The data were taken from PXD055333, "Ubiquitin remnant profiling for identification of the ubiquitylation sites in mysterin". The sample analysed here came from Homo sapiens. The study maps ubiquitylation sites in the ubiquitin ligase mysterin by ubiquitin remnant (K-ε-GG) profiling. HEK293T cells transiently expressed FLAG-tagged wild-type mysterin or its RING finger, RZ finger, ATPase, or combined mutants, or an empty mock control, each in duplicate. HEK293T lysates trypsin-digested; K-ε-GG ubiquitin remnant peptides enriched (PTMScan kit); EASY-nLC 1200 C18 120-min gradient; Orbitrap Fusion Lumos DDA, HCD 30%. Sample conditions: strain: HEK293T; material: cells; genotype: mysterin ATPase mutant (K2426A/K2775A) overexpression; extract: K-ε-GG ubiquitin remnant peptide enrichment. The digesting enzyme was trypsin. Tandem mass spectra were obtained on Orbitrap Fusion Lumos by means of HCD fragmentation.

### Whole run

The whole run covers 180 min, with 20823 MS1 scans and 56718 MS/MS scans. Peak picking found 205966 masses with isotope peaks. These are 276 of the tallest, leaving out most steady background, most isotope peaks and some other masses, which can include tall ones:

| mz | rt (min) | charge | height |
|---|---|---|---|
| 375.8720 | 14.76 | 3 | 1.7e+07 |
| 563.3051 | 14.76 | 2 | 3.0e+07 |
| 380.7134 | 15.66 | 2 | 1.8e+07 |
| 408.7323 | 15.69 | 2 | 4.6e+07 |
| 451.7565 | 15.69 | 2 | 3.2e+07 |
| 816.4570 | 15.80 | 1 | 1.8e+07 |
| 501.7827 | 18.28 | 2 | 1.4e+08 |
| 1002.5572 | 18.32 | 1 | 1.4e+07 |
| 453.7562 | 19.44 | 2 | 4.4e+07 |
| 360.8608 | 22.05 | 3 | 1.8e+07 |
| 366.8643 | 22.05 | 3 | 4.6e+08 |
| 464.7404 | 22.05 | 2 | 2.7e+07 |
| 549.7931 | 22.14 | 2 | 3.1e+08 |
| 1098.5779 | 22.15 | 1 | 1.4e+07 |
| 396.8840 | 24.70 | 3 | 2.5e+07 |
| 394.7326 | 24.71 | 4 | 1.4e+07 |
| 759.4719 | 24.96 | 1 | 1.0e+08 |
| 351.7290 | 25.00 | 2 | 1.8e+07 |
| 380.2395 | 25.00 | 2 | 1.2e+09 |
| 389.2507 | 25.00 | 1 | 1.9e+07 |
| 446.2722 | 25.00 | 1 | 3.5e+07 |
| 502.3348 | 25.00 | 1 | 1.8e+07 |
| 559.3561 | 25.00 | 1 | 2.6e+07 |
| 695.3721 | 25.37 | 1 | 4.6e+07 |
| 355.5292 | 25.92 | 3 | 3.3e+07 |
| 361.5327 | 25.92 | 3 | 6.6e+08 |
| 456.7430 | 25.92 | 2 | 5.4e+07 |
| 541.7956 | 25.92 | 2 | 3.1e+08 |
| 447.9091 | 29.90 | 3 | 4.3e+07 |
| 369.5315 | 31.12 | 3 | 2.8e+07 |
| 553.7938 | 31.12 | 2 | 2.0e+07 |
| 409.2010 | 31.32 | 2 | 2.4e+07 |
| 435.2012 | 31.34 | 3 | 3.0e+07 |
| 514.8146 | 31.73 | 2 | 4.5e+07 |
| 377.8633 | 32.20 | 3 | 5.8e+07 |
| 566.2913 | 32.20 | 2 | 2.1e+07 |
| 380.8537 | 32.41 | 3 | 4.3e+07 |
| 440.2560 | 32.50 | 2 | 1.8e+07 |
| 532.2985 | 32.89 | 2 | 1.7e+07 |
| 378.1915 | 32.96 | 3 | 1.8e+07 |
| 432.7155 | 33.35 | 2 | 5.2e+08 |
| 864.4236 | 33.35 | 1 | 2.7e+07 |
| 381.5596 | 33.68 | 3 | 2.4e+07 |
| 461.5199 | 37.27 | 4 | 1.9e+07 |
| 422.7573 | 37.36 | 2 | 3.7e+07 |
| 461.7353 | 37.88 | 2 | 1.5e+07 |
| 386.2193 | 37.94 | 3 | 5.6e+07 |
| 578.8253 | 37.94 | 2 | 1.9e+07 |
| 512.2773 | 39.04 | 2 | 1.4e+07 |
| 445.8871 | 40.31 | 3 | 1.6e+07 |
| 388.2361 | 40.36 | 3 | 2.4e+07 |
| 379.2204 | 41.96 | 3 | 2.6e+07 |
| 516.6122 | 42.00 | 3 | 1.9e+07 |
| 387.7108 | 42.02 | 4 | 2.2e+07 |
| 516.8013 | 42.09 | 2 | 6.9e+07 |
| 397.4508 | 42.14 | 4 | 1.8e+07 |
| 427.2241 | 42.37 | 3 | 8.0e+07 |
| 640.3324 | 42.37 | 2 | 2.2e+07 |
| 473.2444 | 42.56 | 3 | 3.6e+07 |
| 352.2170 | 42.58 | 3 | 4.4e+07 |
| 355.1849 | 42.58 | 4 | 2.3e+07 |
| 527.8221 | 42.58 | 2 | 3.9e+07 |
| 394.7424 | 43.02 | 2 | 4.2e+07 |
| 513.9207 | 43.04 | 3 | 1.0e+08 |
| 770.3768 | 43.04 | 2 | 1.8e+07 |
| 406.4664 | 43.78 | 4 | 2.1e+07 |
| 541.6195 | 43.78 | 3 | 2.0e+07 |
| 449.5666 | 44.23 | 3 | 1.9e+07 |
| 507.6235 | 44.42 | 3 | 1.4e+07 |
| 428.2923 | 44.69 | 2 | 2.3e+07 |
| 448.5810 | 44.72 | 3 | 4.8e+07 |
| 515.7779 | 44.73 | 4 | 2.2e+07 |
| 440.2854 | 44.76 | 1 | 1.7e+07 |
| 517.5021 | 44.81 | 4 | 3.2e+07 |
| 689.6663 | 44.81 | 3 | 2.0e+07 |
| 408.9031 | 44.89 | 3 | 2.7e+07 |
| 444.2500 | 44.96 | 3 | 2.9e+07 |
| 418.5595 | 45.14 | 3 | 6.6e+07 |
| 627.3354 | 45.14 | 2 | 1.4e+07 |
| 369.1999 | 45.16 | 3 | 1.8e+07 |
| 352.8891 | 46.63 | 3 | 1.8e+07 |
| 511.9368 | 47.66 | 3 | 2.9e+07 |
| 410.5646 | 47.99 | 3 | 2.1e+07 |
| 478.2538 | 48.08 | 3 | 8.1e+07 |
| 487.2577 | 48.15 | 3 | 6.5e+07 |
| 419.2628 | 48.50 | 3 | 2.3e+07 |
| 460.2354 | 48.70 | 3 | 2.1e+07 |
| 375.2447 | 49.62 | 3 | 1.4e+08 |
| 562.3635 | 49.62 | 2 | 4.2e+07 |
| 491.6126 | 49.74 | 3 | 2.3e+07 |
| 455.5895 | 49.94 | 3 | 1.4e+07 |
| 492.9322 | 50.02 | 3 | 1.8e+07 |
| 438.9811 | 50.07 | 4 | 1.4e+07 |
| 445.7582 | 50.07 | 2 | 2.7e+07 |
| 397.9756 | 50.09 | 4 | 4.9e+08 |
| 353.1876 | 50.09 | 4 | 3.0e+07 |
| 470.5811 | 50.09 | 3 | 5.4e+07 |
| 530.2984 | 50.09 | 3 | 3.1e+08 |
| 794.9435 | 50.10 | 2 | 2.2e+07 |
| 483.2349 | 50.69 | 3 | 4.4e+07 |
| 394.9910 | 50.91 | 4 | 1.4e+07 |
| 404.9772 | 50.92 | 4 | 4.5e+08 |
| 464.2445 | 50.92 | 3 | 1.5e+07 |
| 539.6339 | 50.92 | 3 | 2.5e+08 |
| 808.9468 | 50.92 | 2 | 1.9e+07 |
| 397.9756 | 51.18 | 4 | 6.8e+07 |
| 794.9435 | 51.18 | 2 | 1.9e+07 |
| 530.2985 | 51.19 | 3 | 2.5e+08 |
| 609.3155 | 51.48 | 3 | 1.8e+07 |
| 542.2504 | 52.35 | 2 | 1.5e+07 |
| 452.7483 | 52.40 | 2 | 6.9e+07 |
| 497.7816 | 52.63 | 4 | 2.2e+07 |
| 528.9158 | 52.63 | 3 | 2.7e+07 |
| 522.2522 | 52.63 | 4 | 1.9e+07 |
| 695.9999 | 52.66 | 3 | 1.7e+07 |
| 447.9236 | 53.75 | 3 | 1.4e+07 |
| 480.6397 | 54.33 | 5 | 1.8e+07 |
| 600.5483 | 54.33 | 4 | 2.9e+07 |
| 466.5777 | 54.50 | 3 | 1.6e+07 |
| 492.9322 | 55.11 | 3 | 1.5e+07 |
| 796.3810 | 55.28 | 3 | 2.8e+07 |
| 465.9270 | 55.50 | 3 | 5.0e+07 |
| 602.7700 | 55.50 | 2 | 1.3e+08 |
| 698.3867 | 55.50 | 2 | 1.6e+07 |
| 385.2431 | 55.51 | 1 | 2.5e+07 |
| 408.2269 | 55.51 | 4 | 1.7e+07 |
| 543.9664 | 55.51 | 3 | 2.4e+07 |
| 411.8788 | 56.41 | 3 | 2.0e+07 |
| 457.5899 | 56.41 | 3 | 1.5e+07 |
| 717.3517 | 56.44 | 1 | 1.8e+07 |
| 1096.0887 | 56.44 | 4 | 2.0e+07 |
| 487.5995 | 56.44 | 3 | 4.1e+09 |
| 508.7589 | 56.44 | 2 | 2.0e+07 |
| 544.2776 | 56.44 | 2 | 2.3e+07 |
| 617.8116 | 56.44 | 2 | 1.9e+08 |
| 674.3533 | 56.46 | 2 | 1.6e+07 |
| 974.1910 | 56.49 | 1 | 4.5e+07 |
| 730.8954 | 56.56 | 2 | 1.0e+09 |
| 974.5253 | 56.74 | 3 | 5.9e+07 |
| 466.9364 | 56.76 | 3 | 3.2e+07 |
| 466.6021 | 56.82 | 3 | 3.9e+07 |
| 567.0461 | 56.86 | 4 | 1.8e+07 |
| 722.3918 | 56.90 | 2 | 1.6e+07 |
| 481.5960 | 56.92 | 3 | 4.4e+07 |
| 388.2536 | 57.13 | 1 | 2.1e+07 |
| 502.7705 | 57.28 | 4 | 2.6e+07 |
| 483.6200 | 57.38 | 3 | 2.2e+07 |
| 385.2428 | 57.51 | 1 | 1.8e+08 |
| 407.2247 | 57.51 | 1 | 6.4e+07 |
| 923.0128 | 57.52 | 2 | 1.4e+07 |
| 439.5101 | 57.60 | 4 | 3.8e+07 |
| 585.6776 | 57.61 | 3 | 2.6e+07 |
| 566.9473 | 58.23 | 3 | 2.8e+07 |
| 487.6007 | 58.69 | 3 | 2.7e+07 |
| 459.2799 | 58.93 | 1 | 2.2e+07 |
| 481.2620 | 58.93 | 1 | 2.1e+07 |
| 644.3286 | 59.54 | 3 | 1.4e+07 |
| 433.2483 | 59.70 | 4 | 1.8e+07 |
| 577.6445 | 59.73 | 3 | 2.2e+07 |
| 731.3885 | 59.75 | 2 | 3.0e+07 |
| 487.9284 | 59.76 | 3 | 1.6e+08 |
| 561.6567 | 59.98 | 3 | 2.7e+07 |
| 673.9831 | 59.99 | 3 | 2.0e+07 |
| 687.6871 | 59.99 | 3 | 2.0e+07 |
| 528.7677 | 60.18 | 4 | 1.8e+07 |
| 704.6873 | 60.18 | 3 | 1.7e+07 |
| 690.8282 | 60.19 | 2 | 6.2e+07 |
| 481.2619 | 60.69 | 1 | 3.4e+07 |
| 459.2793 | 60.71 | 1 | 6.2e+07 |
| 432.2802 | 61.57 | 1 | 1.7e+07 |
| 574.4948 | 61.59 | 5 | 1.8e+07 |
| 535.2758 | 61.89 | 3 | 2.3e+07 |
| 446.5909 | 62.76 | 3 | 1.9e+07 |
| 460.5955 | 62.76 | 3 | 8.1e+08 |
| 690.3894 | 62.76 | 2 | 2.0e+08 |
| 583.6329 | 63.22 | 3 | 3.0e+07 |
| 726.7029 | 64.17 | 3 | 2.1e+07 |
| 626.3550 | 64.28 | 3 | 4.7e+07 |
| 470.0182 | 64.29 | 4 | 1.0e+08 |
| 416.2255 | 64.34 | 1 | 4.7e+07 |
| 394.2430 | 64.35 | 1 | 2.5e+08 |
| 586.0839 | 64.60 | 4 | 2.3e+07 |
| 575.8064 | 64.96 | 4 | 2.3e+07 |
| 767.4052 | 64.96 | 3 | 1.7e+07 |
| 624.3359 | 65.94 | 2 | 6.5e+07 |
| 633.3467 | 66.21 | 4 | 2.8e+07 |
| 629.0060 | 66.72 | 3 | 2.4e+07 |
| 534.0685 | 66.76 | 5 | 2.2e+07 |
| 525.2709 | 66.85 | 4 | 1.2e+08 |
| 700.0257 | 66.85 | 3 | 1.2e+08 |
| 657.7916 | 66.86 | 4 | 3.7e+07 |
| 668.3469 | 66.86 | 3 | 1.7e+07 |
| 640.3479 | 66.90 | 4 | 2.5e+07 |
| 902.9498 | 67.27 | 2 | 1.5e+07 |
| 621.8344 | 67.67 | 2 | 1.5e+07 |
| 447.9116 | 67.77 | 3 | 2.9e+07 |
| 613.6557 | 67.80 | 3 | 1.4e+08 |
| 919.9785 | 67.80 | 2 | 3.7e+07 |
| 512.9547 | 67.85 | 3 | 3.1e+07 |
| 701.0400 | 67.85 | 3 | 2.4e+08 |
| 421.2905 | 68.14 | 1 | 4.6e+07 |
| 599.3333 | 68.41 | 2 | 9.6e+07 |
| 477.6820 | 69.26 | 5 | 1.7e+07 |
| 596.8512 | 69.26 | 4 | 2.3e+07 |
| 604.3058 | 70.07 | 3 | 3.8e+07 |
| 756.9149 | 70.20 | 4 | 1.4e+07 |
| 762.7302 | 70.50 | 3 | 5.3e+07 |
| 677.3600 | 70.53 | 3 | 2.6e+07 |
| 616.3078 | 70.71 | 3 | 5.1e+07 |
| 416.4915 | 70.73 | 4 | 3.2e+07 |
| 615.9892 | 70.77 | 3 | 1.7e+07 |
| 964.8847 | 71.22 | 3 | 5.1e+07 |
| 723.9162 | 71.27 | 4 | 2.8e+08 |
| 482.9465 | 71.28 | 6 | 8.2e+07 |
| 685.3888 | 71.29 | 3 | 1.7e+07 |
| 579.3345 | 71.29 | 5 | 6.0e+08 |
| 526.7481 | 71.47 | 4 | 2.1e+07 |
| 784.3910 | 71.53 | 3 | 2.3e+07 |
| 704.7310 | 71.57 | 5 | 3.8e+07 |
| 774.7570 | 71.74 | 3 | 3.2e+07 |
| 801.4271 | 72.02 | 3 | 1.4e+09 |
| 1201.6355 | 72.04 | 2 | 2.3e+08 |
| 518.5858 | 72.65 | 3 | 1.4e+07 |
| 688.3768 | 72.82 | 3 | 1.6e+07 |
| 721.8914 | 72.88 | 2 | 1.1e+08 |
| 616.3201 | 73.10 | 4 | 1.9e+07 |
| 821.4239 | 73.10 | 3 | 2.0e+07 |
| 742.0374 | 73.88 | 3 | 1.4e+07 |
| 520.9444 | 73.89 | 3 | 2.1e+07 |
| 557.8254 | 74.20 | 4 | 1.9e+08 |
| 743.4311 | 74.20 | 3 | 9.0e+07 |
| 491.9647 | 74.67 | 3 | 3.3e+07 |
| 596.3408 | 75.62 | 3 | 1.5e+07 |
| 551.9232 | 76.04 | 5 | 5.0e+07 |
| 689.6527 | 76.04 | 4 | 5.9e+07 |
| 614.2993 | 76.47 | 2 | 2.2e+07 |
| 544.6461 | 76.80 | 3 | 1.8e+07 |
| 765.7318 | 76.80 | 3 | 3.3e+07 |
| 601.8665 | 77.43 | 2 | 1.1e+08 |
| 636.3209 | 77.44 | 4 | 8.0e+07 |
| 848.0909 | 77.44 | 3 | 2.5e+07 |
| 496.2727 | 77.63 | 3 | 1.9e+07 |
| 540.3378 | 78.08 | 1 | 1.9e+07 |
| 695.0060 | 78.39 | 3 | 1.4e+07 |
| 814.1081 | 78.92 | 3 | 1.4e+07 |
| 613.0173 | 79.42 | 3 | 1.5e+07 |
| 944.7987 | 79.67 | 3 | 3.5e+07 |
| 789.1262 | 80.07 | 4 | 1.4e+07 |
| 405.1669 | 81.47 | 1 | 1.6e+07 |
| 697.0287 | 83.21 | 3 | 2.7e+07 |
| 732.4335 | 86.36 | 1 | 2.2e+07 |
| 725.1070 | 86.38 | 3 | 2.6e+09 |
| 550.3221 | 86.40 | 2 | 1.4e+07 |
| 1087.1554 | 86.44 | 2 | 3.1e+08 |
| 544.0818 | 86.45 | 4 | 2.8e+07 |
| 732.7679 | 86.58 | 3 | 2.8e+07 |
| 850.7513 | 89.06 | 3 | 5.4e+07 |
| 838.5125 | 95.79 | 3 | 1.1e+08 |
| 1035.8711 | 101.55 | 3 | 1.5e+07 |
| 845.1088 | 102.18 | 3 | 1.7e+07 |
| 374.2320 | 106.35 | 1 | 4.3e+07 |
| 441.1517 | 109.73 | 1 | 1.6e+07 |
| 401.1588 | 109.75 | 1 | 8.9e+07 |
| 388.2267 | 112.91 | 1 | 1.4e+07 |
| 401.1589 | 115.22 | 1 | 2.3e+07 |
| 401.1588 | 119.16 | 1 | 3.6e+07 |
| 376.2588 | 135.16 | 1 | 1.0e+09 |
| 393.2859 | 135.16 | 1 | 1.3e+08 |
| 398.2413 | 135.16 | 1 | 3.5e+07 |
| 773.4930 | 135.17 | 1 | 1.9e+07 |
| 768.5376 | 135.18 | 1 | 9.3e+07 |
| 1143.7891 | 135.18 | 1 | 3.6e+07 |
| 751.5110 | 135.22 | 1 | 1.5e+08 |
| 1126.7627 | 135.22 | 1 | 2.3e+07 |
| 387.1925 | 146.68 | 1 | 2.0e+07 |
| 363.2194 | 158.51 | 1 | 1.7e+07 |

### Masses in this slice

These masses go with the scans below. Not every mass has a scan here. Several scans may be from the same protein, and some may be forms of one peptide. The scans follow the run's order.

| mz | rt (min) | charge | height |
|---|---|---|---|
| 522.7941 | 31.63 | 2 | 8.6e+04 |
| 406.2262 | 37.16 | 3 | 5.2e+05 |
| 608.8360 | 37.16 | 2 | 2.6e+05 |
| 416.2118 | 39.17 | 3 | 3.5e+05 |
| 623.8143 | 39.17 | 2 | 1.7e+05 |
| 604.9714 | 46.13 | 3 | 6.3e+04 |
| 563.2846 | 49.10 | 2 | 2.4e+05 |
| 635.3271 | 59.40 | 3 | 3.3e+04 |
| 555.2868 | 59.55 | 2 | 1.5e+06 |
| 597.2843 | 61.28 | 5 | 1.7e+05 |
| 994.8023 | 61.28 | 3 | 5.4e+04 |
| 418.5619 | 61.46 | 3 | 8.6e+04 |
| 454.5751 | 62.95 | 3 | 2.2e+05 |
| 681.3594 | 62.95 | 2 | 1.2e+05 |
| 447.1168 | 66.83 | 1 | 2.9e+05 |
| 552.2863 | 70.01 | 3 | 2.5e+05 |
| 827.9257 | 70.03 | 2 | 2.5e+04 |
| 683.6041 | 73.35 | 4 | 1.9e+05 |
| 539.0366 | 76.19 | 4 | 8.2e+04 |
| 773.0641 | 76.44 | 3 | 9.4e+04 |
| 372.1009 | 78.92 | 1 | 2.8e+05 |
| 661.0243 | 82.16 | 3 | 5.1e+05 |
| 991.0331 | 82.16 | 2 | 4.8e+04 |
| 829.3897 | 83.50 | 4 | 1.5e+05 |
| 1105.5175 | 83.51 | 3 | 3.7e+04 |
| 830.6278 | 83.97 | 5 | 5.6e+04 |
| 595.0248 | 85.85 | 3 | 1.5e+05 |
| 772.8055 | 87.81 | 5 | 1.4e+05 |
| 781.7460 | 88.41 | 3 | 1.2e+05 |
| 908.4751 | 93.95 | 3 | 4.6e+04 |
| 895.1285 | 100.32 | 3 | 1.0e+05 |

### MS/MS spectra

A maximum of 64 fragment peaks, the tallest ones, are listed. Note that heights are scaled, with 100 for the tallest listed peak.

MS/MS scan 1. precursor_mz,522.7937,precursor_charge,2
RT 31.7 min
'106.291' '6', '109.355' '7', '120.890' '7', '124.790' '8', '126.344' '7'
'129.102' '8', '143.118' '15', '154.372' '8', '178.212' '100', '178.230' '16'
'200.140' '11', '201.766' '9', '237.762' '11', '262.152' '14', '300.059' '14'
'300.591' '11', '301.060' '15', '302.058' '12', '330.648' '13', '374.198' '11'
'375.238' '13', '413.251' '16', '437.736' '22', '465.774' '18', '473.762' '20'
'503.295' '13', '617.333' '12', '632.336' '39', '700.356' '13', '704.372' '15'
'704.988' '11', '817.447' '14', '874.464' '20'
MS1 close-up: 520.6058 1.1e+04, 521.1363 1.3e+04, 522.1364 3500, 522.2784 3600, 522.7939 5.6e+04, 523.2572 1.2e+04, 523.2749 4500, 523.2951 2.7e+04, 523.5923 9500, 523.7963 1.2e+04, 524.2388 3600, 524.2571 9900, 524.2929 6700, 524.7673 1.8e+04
Explained peaks: {"262.152": "y2 +SR", "375.238": "y3 +I", "503.295": "y4 +Q", "632.336": "y5 +E", "874.464": "y6 +K(+114.04)", "437.736": "y6^2", "413.251": "b3 +VAK(+114.04)", "143.118": "a2"}
Candidate: VAK(+114.04)EQISR, near certain
From: NAD-dependent protein deacetylase sirtuin-1 (SIRT1, Q96EB6)

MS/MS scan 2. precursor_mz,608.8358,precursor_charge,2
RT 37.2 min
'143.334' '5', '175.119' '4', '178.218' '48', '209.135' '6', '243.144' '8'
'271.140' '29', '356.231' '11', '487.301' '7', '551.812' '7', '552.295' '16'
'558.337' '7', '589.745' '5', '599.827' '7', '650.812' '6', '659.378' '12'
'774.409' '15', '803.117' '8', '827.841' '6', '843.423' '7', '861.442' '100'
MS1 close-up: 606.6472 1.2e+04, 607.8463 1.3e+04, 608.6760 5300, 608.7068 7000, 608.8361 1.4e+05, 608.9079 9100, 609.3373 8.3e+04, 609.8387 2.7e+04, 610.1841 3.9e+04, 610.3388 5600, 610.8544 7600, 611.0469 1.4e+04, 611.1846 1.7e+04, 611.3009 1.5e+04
Explained peaks: {"175.119": "y1 +R", "487.301": "y5", "558.337": "y6 +A", "659.378": "y7 +T", "774.409": "y8 +D", "861.442": "y9 +S", "552.295": "y10^2 +K(+114.04)", "356.231": "b2 +LK(+114.04)", "843.423": "y9-18", "599.827": "prec-18^2"}
Candidate: LK(+114.04)SDTAAAAVR, near certain
From: Ubiquitin-like modifier-activating enzyme 1 (UBA1, P22314)

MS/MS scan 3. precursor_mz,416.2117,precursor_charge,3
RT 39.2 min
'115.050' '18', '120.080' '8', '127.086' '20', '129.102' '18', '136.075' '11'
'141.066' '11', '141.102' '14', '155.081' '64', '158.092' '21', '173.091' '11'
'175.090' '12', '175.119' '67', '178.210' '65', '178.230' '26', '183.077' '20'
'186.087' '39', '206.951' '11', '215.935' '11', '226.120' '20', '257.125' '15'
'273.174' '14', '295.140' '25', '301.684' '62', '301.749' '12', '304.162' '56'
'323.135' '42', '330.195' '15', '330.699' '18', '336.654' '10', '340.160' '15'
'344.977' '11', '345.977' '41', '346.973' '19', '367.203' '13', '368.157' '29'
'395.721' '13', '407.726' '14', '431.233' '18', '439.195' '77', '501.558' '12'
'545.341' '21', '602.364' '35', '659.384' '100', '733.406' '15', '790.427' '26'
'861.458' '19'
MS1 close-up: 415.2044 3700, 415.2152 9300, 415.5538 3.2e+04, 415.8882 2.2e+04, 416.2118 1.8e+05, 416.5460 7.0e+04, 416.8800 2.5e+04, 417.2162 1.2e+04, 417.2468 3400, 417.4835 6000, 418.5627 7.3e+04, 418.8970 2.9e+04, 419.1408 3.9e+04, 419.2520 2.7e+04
Explained peaks: {"175.119": "y1 +R", "304.162": "y2 +E", "659.384": "y4 +K(+114.04)L", "330.195": "y4^2", "790.427": "y5 +M", "395.721": "y5^2", "861.458": "y6 +A", "431.233": "y6^2", "158.092": "y1-17", "183.077": "b2-18", "368.157": "b4-18", "439.195": "b5-18", "173.091": "a2", "257.125": "int. AAN"}
Candidate: EAANAMK(+114.04)LER, near certain
From: Long-chain-fatty-acid--CoA ligase 4 (ACSL4, O60488)

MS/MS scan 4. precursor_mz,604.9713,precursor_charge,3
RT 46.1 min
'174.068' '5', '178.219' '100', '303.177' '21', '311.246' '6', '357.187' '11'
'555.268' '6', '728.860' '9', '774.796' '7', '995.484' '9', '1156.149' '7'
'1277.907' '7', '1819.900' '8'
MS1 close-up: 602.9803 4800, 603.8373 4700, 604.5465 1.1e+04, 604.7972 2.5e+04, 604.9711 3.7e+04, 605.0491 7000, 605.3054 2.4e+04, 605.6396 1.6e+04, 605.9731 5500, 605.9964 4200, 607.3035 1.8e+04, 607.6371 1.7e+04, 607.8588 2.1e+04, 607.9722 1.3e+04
Explained peaks: {"303.177": "y2 +QR", "995.484": "y8", "555.268": "y9^2 +N", "728.860": "y12^2 +YAI", "357.187": "b3 +GGK(+114.04)"}
Candidate: GGK(+114.04)YAINPHLTEDQR, very likely
From: RNA-binding protein NOB1 (NOB1, Q9ULX3)

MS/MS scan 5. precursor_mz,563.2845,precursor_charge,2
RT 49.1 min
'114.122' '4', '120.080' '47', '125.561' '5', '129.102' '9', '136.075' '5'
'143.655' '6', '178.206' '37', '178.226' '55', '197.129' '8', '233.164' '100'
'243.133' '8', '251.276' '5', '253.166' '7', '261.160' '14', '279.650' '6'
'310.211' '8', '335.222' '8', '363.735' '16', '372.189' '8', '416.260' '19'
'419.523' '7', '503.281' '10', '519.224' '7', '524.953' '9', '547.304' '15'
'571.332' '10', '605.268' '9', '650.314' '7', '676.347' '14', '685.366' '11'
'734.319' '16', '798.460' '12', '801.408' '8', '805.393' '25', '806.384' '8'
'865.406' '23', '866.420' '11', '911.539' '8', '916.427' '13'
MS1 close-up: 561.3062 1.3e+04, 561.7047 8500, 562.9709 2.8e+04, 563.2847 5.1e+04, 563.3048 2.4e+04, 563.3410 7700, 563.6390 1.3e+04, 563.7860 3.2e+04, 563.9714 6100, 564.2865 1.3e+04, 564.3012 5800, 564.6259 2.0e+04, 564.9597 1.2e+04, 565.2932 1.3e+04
Explained peaks: {"503.281": "y3 +K(+114.04)EI", "650.314": "y4 +M(+15.99)", "865.406": "y6 +SQ", "261.160": "b2 +FI", "243.133": "y2-18", "801.408": "y6-64", "605.268": "b5-18", "233.164": "a2", "519.224": "int. M(+15.99)K(+114.04)E", "120.080": "immonium F"}
Candidate: FISQM(+15.99)K(+114.04)EI, very likely
From: Zinc finger MYM-type protein 1 (ZMYM1, Q5SVZ6)

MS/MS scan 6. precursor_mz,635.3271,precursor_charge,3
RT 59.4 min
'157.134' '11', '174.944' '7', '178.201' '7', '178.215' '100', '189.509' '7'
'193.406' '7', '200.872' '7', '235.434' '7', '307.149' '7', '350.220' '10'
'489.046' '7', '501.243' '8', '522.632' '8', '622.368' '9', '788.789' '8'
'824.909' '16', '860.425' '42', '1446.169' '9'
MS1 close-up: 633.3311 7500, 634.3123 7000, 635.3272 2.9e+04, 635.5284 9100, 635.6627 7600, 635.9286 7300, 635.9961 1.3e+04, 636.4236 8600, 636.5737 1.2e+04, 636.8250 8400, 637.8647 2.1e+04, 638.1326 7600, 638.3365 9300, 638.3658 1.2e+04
Explained peaks: {"824.909": "y12^2", "860.425": "y13^2 +A", "157.134": "a2"}
Candidate: ALASSGFK(+114.04)YLEYERR, toss-up
From: Interferon regulatory factor 2-binding protein 1 (IRF2BP1, Q8IU81), if the peptide is right

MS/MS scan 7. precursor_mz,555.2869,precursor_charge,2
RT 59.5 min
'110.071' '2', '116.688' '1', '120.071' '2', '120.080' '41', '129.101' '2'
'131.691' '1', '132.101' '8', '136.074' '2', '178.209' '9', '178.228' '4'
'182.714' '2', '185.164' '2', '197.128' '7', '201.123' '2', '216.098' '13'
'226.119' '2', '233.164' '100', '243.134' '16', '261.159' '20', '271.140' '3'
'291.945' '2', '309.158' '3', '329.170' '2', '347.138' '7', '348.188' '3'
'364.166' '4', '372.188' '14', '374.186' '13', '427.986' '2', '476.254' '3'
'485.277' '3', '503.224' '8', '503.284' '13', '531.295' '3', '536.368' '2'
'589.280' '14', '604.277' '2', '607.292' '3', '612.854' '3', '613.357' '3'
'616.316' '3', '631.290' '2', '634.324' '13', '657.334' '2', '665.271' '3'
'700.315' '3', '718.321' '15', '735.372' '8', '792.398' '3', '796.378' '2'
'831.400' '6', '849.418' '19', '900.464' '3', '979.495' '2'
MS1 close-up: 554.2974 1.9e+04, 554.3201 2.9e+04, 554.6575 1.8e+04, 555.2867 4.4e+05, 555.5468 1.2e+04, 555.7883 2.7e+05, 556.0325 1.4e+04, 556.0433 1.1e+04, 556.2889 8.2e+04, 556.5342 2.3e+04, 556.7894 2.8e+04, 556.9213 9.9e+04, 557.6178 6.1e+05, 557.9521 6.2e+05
Compared with scan 5, the neutral mass is about 16.00 Da lighter. Recurring here: scan 5's b2 and y3. Shifted by that mass: that scan's y4 to 634.324.
Explained peaks: {"132.101": "y1 +I", "503.284": "y3 +K(+114.04)E", "634.324": "y4 +M", "261.159": "b2 +FI", "348.188": "b3 +S", "476.254": "b4 +Q", "607.292": "b5 +M", "849.418": "b6 +K(+114.04)", "243.134": "y2-18", "485.277": "y3-18", "616.316": "y4-18", "309.158": "y4-17^2", "831.400": "y6-18", "589.280": "b5-18", "233.164": "a2", "201.123": "int. IS", "216.098": "int. SQ", "347.138": "int. SQM", "372.188": "int. K(+114.04)E", "374.186": "int. MK(+114.04)", "631.290": "int. QMK(+114.04)E", "120.080": "immonium F"}
Candidate: FISQMK(+114.04)EI, near certain
From: Zinc finger MYM-type protein 1 (ZMYM1, Q5SVZ6)

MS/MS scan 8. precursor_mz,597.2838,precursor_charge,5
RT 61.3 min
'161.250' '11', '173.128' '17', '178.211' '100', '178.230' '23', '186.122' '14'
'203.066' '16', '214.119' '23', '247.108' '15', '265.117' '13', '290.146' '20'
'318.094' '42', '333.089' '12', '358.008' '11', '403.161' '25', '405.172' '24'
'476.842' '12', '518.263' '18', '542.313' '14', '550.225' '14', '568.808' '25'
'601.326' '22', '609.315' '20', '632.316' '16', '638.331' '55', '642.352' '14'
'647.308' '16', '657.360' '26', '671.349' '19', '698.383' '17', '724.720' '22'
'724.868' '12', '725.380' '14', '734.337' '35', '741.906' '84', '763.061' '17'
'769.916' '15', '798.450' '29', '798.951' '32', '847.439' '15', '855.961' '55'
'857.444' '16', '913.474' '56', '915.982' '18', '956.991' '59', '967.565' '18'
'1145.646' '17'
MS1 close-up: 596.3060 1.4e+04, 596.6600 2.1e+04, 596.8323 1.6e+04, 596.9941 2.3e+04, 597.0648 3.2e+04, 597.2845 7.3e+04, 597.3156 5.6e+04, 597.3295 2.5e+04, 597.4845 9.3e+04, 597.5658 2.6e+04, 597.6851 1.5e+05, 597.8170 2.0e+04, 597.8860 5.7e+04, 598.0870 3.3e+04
Explained peaks: {"1145.646": "y9", "698.383": "y11^2 +IH", "741.906": "y12^2 +S", "798.450": "y13^2 +L", "855.961": "y14^2 +D", "913.474": "y15^2 +D", "609.315": "y15^3", "956.991": "y16^2 +S", "638.331": "y16^3", "671.349": "y17^3 +V", "847.439": "y14-17^2", "403.161": "b3-18", "550.225": "b4-18", "265.117": "a2", "203.066": "int. SD", "318.094": "int. SDD", "333.089": "int. C(+57.02)DG", "798.951": "y13^2+i"}
Candidate: EYQFC(+57.02)DGAVSDDLSIHSKQIEGNKK(+114.04), toss-up or EYQFC(+57.02)DGAVSDDLSIHSKQIEGNK(+114.04)K, long shot
From: Zinc finger MYM-type protein 1 (ZMYM1, Q5SVZ6)

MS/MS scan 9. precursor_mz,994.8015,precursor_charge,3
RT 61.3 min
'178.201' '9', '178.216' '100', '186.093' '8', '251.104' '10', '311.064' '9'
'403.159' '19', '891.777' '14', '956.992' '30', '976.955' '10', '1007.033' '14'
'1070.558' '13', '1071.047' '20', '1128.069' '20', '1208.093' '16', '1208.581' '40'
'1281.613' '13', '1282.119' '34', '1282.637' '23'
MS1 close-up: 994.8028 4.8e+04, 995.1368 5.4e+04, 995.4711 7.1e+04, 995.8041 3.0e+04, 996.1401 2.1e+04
Explained peaks: {"956.992": "y16^2", "1070.558": "y19^2 +GAV", "1128.069": "y20^2 +D", "1208.093": "y21^2 +C(+57.02)", "1281.613": "y22^2 +F", "403.159": "b3-18", "1282.119": "y22^2+i"}
Candidate: EYQFC(+57.02)DGAVSDDLSIHSK(+114.04)QIEGNKK, long shot or EYQFC(+57.02)DGAVSDDLSIHSKQIEGNK(+114.04)K, long shot or EYQFC(+57.02)DGAVSDDLSIHSKQIEGNKK(+114.04), long shot
From: Zinc finger MYM-type protein 1 (ZMYM1, Q5SVZ6), if the peptide is right

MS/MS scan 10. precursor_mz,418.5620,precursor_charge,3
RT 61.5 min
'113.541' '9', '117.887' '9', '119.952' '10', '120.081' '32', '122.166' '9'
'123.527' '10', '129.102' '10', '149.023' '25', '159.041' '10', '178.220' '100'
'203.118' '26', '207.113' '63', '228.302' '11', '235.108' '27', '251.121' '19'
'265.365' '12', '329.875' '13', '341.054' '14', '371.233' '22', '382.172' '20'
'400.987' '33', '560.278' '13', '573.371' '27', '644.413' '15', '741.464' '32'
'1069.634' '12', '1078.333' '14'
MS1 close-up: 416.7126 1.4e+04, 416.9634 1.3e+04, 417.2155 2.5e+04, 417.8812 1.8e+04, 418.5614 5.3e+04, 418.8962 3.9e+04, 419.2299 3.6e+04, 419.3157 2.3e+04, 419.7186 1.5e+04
Explained peaks: {"573.371": "y4", "644.413": "y5 +A", "741.464": "y6 +P", "371.233": "y6^2", "235.108": "b2 +SF", "382.172": "b3 +F", "129.102": "y1-18", "207.113": "a2", "120.081": "immonium F"}
Candidate: SFFMPAAK(+114.04)LK, very likely or SFFMPAAKLK(+114.04), long shot
From: Ubiquitin-like modifier-activating enzyme 1 (UBA1, P22314)

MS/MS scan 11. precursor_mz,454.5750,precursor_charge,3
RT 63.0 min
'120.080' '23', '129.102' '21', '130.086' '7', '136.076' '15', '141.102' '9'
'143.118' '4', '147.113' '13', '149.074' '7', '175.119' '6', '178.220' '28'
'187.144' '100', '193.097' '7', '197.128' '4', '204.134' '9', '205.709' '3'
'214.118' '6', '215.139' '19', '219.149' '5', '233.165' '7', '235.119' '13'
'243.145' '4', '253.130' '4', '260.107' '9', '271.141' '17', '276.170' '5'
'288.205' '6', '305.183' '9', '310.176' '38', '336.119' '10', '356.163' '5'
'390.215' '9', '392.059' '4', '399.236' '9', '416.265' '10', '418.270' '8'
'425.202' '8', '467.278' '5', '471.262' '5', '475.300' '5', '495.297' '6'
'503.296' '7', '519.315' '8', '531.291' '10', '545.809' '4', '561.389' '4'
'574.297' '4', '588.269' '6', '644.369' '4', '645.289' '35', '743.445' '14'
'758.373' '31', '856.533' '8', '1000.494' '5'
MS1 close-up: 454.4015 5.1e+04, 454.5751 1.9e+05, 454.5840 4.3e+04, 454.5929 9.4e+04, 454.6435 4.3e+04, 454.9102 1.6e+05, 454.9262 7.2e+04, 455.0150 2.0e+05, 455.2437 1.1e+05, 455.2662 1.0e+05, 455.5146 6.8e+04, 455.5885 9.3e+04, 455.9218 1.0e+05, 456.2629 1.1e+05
Explained peaks: {"147.113": "y1 +K", "310.176": "y2 +Y", "425.202": "y3 +D", "588.269": "y4 +Y", "645.289": "y5 +G", "758.373": "y6 +I", "574.297": "y8^2 +FK(+114.04)", "215.139": "b2 +TL", "129.102": "y1-18", "130.086": "y1-17", "197.128": "b2-18", "187.144": "a2", "336.119": "int. GYD", "390.215": "int. FK(+114.04)", "503.296": "int. LFK(+114.04)", "120.080": "immonium F", "136.076": "immonium Y"}
Candidate: TLFK(+114.04)IGYDYK, near certain
From: Long-chain-fatty-acid--CoA ligase 4 (ACSL4, O60488)

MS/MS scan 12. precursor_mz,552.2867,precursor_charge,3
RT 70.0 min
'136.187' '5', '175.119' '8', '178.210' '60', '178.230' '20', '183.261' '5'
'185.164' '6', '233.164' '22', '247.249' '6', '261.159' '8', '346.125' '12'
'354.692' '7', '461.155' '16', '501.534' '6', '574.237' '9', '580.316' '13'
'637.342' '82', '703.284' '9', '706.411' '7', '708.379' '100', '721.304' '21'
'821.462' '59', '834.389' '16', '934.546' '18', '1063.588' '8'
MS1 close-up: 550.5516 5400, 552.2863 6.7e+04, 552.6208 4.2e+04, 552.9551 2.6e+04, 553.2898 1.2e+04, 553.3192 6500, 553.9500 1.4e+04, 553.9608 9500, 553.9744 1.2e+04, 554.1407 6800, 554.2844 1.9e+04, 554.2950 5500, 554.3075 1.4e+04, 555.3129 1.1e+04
Explained peaks: {"175.119": "y1 +R", "580.316": "y3 +YK(+114.04)", "637.342": "y4 +G", "708.379": "y5 +A", "354.692": "y5^2", "821.462": "y6 +L", "934.546": "y7 +I", "1063.588": "y8 +E", "261.159": "b2 +IF", "721.304": "b6", "834.389": "b7 +I", "233.164": "a2", "346.125": "int. SEE"}
Candidate: IFDSEEILAGYK(+114.04)R, near certain
From: Asparagine--tRNA ligase, cytoplasmic (NARS1, O43776)

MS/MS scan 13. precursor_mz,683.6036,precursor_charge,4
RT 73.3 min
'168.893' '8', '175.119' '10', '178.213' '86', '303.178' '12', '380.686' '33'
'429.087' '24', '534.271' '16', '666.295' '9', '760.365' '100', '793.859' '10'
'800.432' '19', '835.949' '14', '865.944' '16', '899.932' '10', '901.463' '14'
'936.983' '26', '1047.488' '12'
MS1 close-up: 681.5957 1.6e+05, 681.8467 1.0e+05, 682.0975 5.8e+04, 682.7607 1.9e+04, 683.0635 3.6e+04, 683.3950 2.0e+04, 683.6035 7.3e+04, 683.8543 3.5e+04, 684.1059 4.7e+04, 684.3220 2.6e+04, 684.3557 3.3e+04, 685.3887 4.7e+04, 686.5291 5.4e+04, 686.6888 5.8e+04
Explained peaks: {"175.119": "y1 +R", "534.271": "y4 +IMD", "760.365": "y6 +PE", "380.686": "y6^2", "1047.488": "b9", "800.432": "b14^2", "865.944": "b15^2 +M", "901.463": "b16^2 +A", "936.983": "b17^2 +A"}
Candidate: KGSK(+114.04)GDC(+57.02)TVLKPTLMAAVPEIMDR, toss-up or K(+114.04)GSKGDC(+57.02)TVLKPTLMAAVPEIMDR, toss-up
From: Long-chain-fatty-acid--CoA ligase 4 (ACSL4, O60488)

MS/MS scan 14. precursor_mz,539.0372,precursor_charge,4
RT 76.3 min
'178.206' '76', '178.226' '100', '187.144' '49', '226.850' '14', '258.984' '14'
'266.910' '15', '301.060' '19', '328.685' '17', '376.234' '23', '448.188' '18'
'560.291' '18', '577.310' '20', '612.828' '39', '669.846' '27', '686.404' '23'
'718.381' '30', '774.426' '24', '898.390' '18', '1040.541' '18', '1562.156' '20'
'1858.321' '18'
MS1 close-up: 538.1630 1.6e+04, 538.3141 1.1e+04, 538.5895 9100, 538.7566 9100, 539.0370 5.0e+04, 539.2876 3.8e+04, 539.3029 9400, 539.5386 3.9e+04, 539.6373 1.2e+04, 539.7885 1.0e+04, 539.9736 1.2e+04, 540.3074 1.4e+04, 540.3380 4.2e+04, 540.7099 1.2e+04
Explained peaks: {"560.291": "y4", "774.426": "y6 +TL", "1040.541": "y8 +EH", "577.310": "y9^2 +I", "612.828": "y10^2 +A", "669.846": "y11^2 +N", "718.381": "b5", "328.685": "y5-17^2", "187.144": "a2"}
Candidate: TLK(+114.04)NFPNAIEHTLQWAR, very likely
From: Ubiquitin-like modifier-activating enzyme 1 (UBA1, P22314)

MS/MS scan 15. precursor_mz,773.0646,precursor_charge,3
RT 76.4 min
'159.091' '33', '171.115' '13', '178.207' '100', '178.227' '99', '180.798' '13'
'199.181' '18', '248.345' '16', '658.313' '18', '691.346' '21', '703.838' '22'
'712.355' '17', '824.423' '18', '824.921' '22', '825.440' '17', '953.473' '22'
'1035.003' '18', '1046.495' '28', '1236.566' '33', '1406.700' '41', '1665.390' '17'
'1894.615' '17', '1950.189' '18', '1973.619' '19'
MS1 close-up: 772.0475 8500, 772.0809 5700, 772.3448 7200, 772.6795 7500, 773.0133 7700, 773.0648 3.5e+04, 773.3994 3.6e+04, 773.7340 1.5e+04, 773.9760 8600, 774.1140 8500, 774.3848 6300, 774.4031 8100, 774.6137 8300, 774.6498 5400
Explained peaks: {"691.346": "y6", "1236.566": "y10", "1406.700": "y12 +GL", "703.838": "y12^2", "824.423": "y14^2 +LQ", "199.181": "a2", "159.091": "immonium W", "824.921": "y14^2+i"}
Candidate: LLWEQLQGLESSK(+114.04)QAETSR, toss-up
From: GRIP1-associated protein 1 (GRIPAP1, Q4V328), if the peptide is right

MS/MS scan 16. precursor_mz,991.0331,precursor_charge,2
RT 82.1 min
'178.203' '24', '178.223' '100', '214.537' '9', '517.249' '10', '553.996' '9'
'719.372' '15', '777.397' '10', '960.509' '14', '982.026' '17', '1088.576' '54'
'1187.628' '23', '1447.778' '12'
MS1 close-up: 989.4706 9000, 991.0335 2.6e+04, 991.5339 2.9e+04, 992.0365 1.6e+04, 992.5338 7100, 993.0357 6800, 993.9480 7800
Explained peaks: {"719.372": "y6", "960.509": "y9 +GAI", "1088.576": "y11 +GA", "1187.628": "y12 +V", "1447.778": "y14 +FL", "517.249": "b3-17", "777.397": "b5-17", "982.026": "prec-18^2"}
Candidate: QK(+114.04)YFLVGAGAIGC(+57.02)ELLK, very likely
From: Ubiquitin-like modifier-activating enzyme 1 (UBA1, P22314)

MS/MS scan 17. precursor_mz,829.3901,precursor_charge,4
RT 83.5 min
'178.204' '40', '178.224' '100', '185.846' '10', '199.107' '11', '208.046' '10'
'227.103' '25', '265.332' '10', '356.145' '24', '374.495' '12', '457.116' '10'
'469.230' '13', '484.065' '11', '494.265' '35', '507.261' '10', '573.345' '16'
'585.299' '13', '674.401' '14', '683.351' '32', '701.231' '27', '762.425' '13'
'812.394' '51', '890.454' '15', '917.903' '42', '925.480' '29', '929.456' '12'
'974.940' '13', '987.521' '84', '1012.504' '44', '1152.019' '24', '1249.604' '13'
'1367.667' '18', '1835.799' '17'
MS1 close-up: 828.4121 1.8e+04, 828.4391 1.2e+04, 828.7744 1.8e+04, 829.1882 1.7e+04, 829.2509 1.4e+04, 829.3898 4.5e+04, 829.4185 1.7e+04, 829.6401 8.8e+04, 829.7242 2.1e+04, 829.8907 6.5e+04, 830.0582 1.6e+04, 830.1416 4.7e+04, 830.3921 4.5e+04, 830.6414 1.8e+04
Explained peaks: {"573.345": "y4", "674.401": "y5 +T", "890.454": "y7 +ES", "987.521": "y8 +P", "494.265": "y8^2", "1249.604": "y10 +DF", "917.903": "y15^2", "1152.019": "y19^2", "683.351": "b6", "812.394": "b7 +E", "925.480": "b8 +L", "1012.504": "b9 +S", "1367.667": "b12 +PEE", "199.107": "int. PE-28", "227.103": "int. PE", "356.145": "int. PEE", "469.230": "int. PEEL", "701.231": "int. PEEDDD"}
Candidate: HGFELVELSPEELPEEDDDFPESTGVK(+114.04)R, very likely
From: Alpha- and gamma-adaptin-binding protein p34 (AAGAB, Q6PD74)

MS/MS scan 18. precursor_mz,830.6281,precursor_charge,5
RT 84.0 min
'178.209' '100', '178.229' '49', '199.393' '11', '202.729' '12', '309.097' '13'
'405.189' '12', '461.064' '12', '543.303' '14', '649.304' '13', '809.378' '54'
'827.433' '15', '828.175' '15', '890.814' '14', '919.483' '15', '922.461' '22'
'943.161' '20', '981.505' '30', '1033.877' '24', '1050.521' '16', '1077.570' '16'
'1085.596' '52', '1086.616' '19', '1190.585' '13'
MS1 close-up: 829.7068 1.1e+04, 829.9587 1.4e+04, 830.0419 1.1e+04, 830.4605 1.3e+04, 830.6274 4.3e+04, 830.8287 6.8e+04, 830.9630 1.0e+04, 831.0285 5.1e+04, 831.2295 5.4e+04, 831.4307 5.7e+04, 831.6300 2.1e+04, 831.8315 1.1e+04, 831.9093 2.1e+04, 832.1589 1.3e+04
Explained peaks: {"1085.596": "y10", "543.303": "y10^2", "919.483": "y24^3", "943.161": "y25^3 +A", "1033.877": "y28^3 +SAN", "809.378": "b7", "405.189": "b7^2", "922.461": "b8 +L", "1050.521": "b9 +Q", "1190.585": "b11-18"}
Candidate: IHVSDQELQSANASVDDSRLEELK(+114.04)ATLPSPDKLPGFK, toss-up
From: Ubiquitin-like modifier-activating enzyme 1 (UBA1, P22314), if the peptide is right

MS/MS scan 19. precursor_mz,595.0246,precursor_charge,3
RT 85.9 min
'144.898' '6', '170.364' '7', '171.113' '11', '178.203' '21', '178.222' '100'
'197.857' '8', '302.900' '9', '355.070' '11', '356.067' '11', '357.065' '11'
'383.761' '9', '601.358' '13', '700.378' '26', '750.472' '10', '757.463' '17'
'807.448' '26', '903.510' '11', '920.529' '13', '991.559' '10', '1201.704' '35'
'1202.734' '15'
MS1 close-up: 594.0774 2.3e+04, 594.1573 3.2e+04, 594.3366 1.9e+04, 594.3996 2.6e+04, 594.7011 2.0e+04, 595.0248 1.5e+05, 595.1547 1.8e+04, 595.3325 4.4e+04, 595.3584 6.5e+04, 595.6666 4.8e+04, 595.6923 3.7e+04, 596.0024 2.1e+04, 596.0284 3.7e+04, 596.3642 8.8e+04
Explained peaks: {"757.463": "y5", "920.529": "y6 +Y", "991.559": "y7 +A", "1201.704": "y9 +PL", "601.358": "y9^2", "171.113": "b2 +VA", "903.510": "y6-17"}
Candidate: VAGQLLPLAYNLLK(+114.04)R, very likely
From: Histone PARylation factor 1 (HPF1, Q9NWY4) (or a close relative)

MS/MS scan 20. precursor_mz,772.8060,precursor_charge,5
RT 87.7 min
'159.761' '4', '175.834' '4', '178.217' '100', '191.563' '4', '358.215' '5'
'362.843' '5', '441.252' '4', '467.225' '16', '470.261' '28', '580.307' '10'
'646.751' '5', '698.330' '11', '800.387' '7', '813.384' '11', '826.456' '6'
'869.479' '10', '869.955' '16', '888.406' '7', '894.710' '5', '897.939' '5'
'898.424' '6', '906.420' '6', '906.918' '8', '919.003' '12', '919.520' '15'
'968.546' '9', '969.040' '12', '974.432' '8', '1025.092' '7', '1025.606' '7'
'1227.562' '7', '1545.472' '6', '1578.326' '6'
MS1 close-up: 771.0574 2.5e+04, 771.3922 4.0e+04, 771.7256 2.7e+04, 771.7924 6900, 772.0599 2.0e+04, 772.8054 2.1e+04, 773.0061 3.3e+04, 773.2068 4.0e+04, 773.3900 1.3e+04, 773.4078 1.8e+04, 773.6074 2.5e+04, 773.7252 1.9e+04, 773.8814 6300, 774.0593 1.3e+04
Explained peaks: {"470.261": "y4", "800.387": "y7 +SQD", "974.432": "y9 +SS", "906.420": "y16^2", "826.456": "b8", "869.479": "b16^2", "919.003": "b17^2 +V", "968.546": "b18^2 +V", "1025.092": "b19^2 +I", "358.215": "int. IPF", "906.918": "y16^2+i", "969.040": "b18^2+i"}
Candidate: KPLLESGTLGTK(+114.04)GNVQVVIPFLTESYSSSQDPPEK, long shot or K(+114.04)PLLESGTLGTKGNVQVVIPFLTESYSSSQDPPEK, long shot
From: Ubiquitin-like modifier-activating enzyme 1 (UBA1, P22314), if the peptide is right

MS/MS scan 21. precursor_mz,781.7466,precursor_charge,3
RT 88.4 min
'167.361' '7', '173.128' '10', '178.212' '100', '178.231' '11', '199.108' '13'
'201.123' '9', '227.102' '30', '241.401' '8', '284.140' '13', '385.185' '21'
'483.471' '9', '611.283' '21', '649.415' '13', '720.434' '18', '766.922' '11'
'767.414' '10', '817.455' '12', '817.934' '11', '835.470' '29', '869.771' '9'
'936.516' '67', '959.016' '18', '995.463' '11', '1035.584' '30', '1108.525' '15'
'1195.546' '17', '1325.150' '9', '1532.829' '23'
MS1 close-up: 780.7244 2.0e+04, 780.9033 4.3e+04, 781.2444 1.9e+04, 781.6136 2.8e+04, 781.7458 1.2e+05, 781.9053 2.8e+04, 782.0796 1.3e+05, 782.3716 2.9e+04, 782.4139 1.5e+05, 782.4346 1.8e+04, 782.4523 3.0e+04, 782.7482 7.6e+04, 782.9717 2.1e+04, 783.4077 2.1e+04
Explained peaks: {"649.415": "y4", "720.434": "y5 +A", "835.470": "y6 +D", "936.516": "y7 +T", "1035.584": "y8 +V", "1532.829": "y13", "766.922": "y13^2", "817.455": "y14^2 +T", "959.016": "y16^2 +PW", "201.123": "b2 +LS", "1195.546": "b11", "173.128": "a2", "199.108": "int. TP", "227.102": "int. PE", "284.140": "int. PW", "385.185": "int. PWT", "611.283": "int. PEPWT"}
Candidate: LSPEPWTPETGLVTDAFK(+114.04)LK, near certain
From: Long-chain-fatty-acid--CoA ligase 4 (ACSL4, O60488) (or a close relative)

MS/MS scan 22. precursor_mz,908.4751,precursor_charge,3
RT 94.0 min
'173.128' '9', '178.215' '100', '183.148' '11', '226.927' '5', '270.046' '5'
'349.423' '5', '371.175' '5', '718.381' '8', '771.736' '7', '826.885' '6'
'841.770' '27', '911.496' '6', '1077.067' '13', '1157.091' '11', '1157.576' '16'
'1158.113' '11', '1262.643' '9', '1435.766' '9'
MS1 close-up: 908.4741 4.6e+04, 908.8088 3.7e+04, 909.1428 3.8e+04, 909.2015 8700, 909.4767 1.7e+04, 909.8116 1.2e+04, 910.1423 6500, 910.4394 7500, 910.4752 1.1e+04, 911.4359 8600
Explained peaks: {"911.496": "y7", "1435.766": "y12", "718.381": "y12^2", "1077.067": "y17^2", "1157.091": "y18^2 +C(+57.02)", "841.770": "y20^3 +PI", "173.128": "a2", "371.175": "int. PIC(+57.02)"}
Candidate: SIPIC(+57.02)TLK(+114.04)NFPNAIEHTLQWAR, toss-up
From: Ubiquitin-like modifier-activating enzyme 1 (UBA1, P22314), if the peptide is right

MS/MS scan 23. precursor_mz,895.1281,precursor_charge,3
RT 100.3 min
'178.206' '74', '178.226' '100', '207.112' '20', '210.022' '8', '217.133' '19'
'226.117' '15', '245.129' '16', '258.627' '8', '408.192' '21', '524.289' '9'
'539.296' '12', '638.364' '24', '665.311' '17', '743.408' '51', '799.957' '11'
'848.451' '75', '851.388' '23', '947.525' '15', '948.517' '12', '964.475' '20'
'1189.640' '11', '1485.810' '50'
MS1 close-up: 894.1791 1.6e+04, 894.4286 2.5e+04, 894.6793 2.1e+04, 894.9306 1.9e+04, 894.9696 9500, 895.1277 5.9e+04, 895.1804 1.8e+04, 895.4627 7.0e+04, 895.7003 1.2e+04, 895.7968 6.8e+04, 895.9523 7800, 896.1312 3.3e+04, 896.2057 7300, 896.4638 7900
Explained peaks: {"848.451": "y7", "947.525": "y8 +V", "1189.640": "y9 +K(+114.04)", "1485.810": "y12 +PQA", "743.408": "y12^2", "799.957": "y13^2 +L", "207.112": "a2", "408.192": "int. YPF", "539.296": "int. PQAK(+114.04)", "638.364": "int. PQAK(+114.04)V", "665.311": "int. PFYWA", "851.388": "int. PFYWAW"}
Candidate: AYPFYWAWLPQAK(+114.04)VPFSQEIK, very likely
From: Phosphatidylinositol 4-kinase type 2-alpha (PI4K2A, Q9BTU6)

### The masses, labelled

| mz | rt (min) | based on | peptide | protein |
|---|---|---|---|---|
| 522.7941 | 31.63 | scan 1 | VAK(+114.04)EQISR | SIRT1 |
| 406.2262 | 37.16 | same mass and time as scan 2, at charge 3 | LK(+114.04)SDTAAAAVR | UBA1 |
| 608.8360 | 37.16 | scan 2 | LK(+114.04)SDTAAAAVR | UBA1 |
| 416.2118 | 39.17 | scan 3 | EAANAMK(+114.04)LER | ACSL4 |
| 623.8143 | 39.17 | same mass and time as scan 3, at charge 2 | EAANAMK(+114.04)LER | ACSL4 |
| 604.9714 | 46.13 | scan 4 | GGK(+114.04)YAINPHLTEDQR | NOB1 |
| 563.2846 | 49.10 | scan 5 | FISQM(+15.99)K(+114.04)EI | ZMYM1 |
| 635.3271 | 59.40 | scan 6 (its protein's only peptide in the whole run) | ALASSGFK(+114.04)YLEYERR (uncertain) | IRF2BP1, if the peptide is right (rests on one peptide) |
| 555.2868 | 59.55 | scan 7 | FISQMK(+114.04)EI | ZMYM1 |
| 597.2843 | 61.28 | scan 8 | EYQFC(+57.02)DGAVSDDLSIHSKQIEGNKK(+114.04) (site uncertain) | ZMYM1 |
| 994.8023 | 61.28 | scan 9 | EYQFC(+57.02)DGAVSDDLSIHSK(+114.04)QIEGNKK (only a guess) | ZMYM1, if the peptide is right |
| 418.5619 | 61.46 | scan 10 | SFFMPAAK(+114.04)LK (site uncertain) | UBA1 |
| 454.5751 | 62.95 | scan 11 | TLFK(+114.04)IGYDYK | ACSL4 |
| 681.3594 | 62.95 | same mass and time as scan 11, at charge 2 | TLFK(+114.04)IGYDYK | ACSL4 |
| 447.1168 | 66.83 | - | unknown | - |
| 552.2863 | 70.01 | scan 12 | IFDSEEILAGYK(+114.04)R | NARS1 |
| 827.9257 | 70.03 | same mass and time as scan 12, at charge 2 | IFDSEEILAGYK(+114.04)R | NARS1 |
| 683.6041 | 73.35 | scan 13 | KGSK(+114.04)GDC(+57.02)TVLKPTLMAAVPEIMDR (site uncertain) | ACSL4 |
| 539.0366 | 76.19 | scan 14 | TLK(+114.04)NFPNAIEHTLQWAR | UBA1 |
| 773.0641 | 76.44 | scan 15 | LLWEQLQGLESSK(+114.04)QAETSR (uncertain) | GRIPAP1, if the peptide is right |
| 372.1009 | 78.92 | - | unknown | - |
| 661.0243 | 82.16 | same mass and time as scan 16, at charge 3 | QK(+114.04)YFLVGAGAIGC(+57.02)ELLK | UBA1 |
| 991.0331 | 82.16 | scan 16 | QK(+114.04)YFLVGAGAIGC(+57.02)ELLK | UBA1 |
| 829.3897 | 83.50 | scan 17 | HGFELVELSPEELPEEDDDFPESTGVK(+114.04)R | AAGAB |
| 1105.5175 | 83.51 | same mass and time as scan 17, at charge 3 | HGFELVELSPEELPEEDDDFPESTGVK(+114.04)R | AAGAB |
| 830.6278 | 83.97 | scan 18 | IHVSDQELQSANASVDDSRLEELK(+114.04)ATLPSPDKLPGFK (uncertain) | UBA1, if the peptide is right |
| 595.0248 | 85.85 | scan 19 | VAGQLLPLAYNLLK(+114.04)R | HPF1 (or a close relative) |
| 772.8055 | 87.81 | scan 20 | KPLLESGTLGTK(+114.04)GNVQVVIPFLTESYSSSQDPPEK (only a guess) | UBA1, if the peptide is right |
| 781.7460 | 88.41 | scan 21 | LSPEPWTPETGLVTDAFK(+114.04)LK | ACSL4 (or a close relative) |
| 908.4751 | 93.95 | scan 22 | SIPIC(+57.02)TLK(+114.04)NFPNAIEHTLQWAR (uncertain) | UBA1, if the peptide is right |
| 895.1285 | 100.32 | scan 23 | AYPFYWAWLPQAK(+114.04)VPFSQEIK | PI4K2A |

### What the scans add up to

- Scans 2, 10, 14 and 16: 4 peptides of Ubiquitin-like modifier-activating enzyme 1 (UBA1, P22314). These scans cover residues 469-485, 527-537, 633-649 and 999-1008 of its 1058 residues. Scans 18, 20 and 22 may belong here too.
- Scans 3, 11, 13 and 21: 4 peptides of Long-chain-fatty-acid--CoA ligase 4 (ACSL4, O60488). These scans cover residues 357-380, 398-407, 655-664 and 673-692 of its 711 residues. 1 of the peptides could also come from a close relative.
- Scans 5, 7 and 8: 2 peptides of Zinc finger MYM-type protein 1 (ZMYM1, Q5SVZ6). These scans cover residues 528-552 and 1135-1142 of its 1142 residues. Scan 9 may belong here too.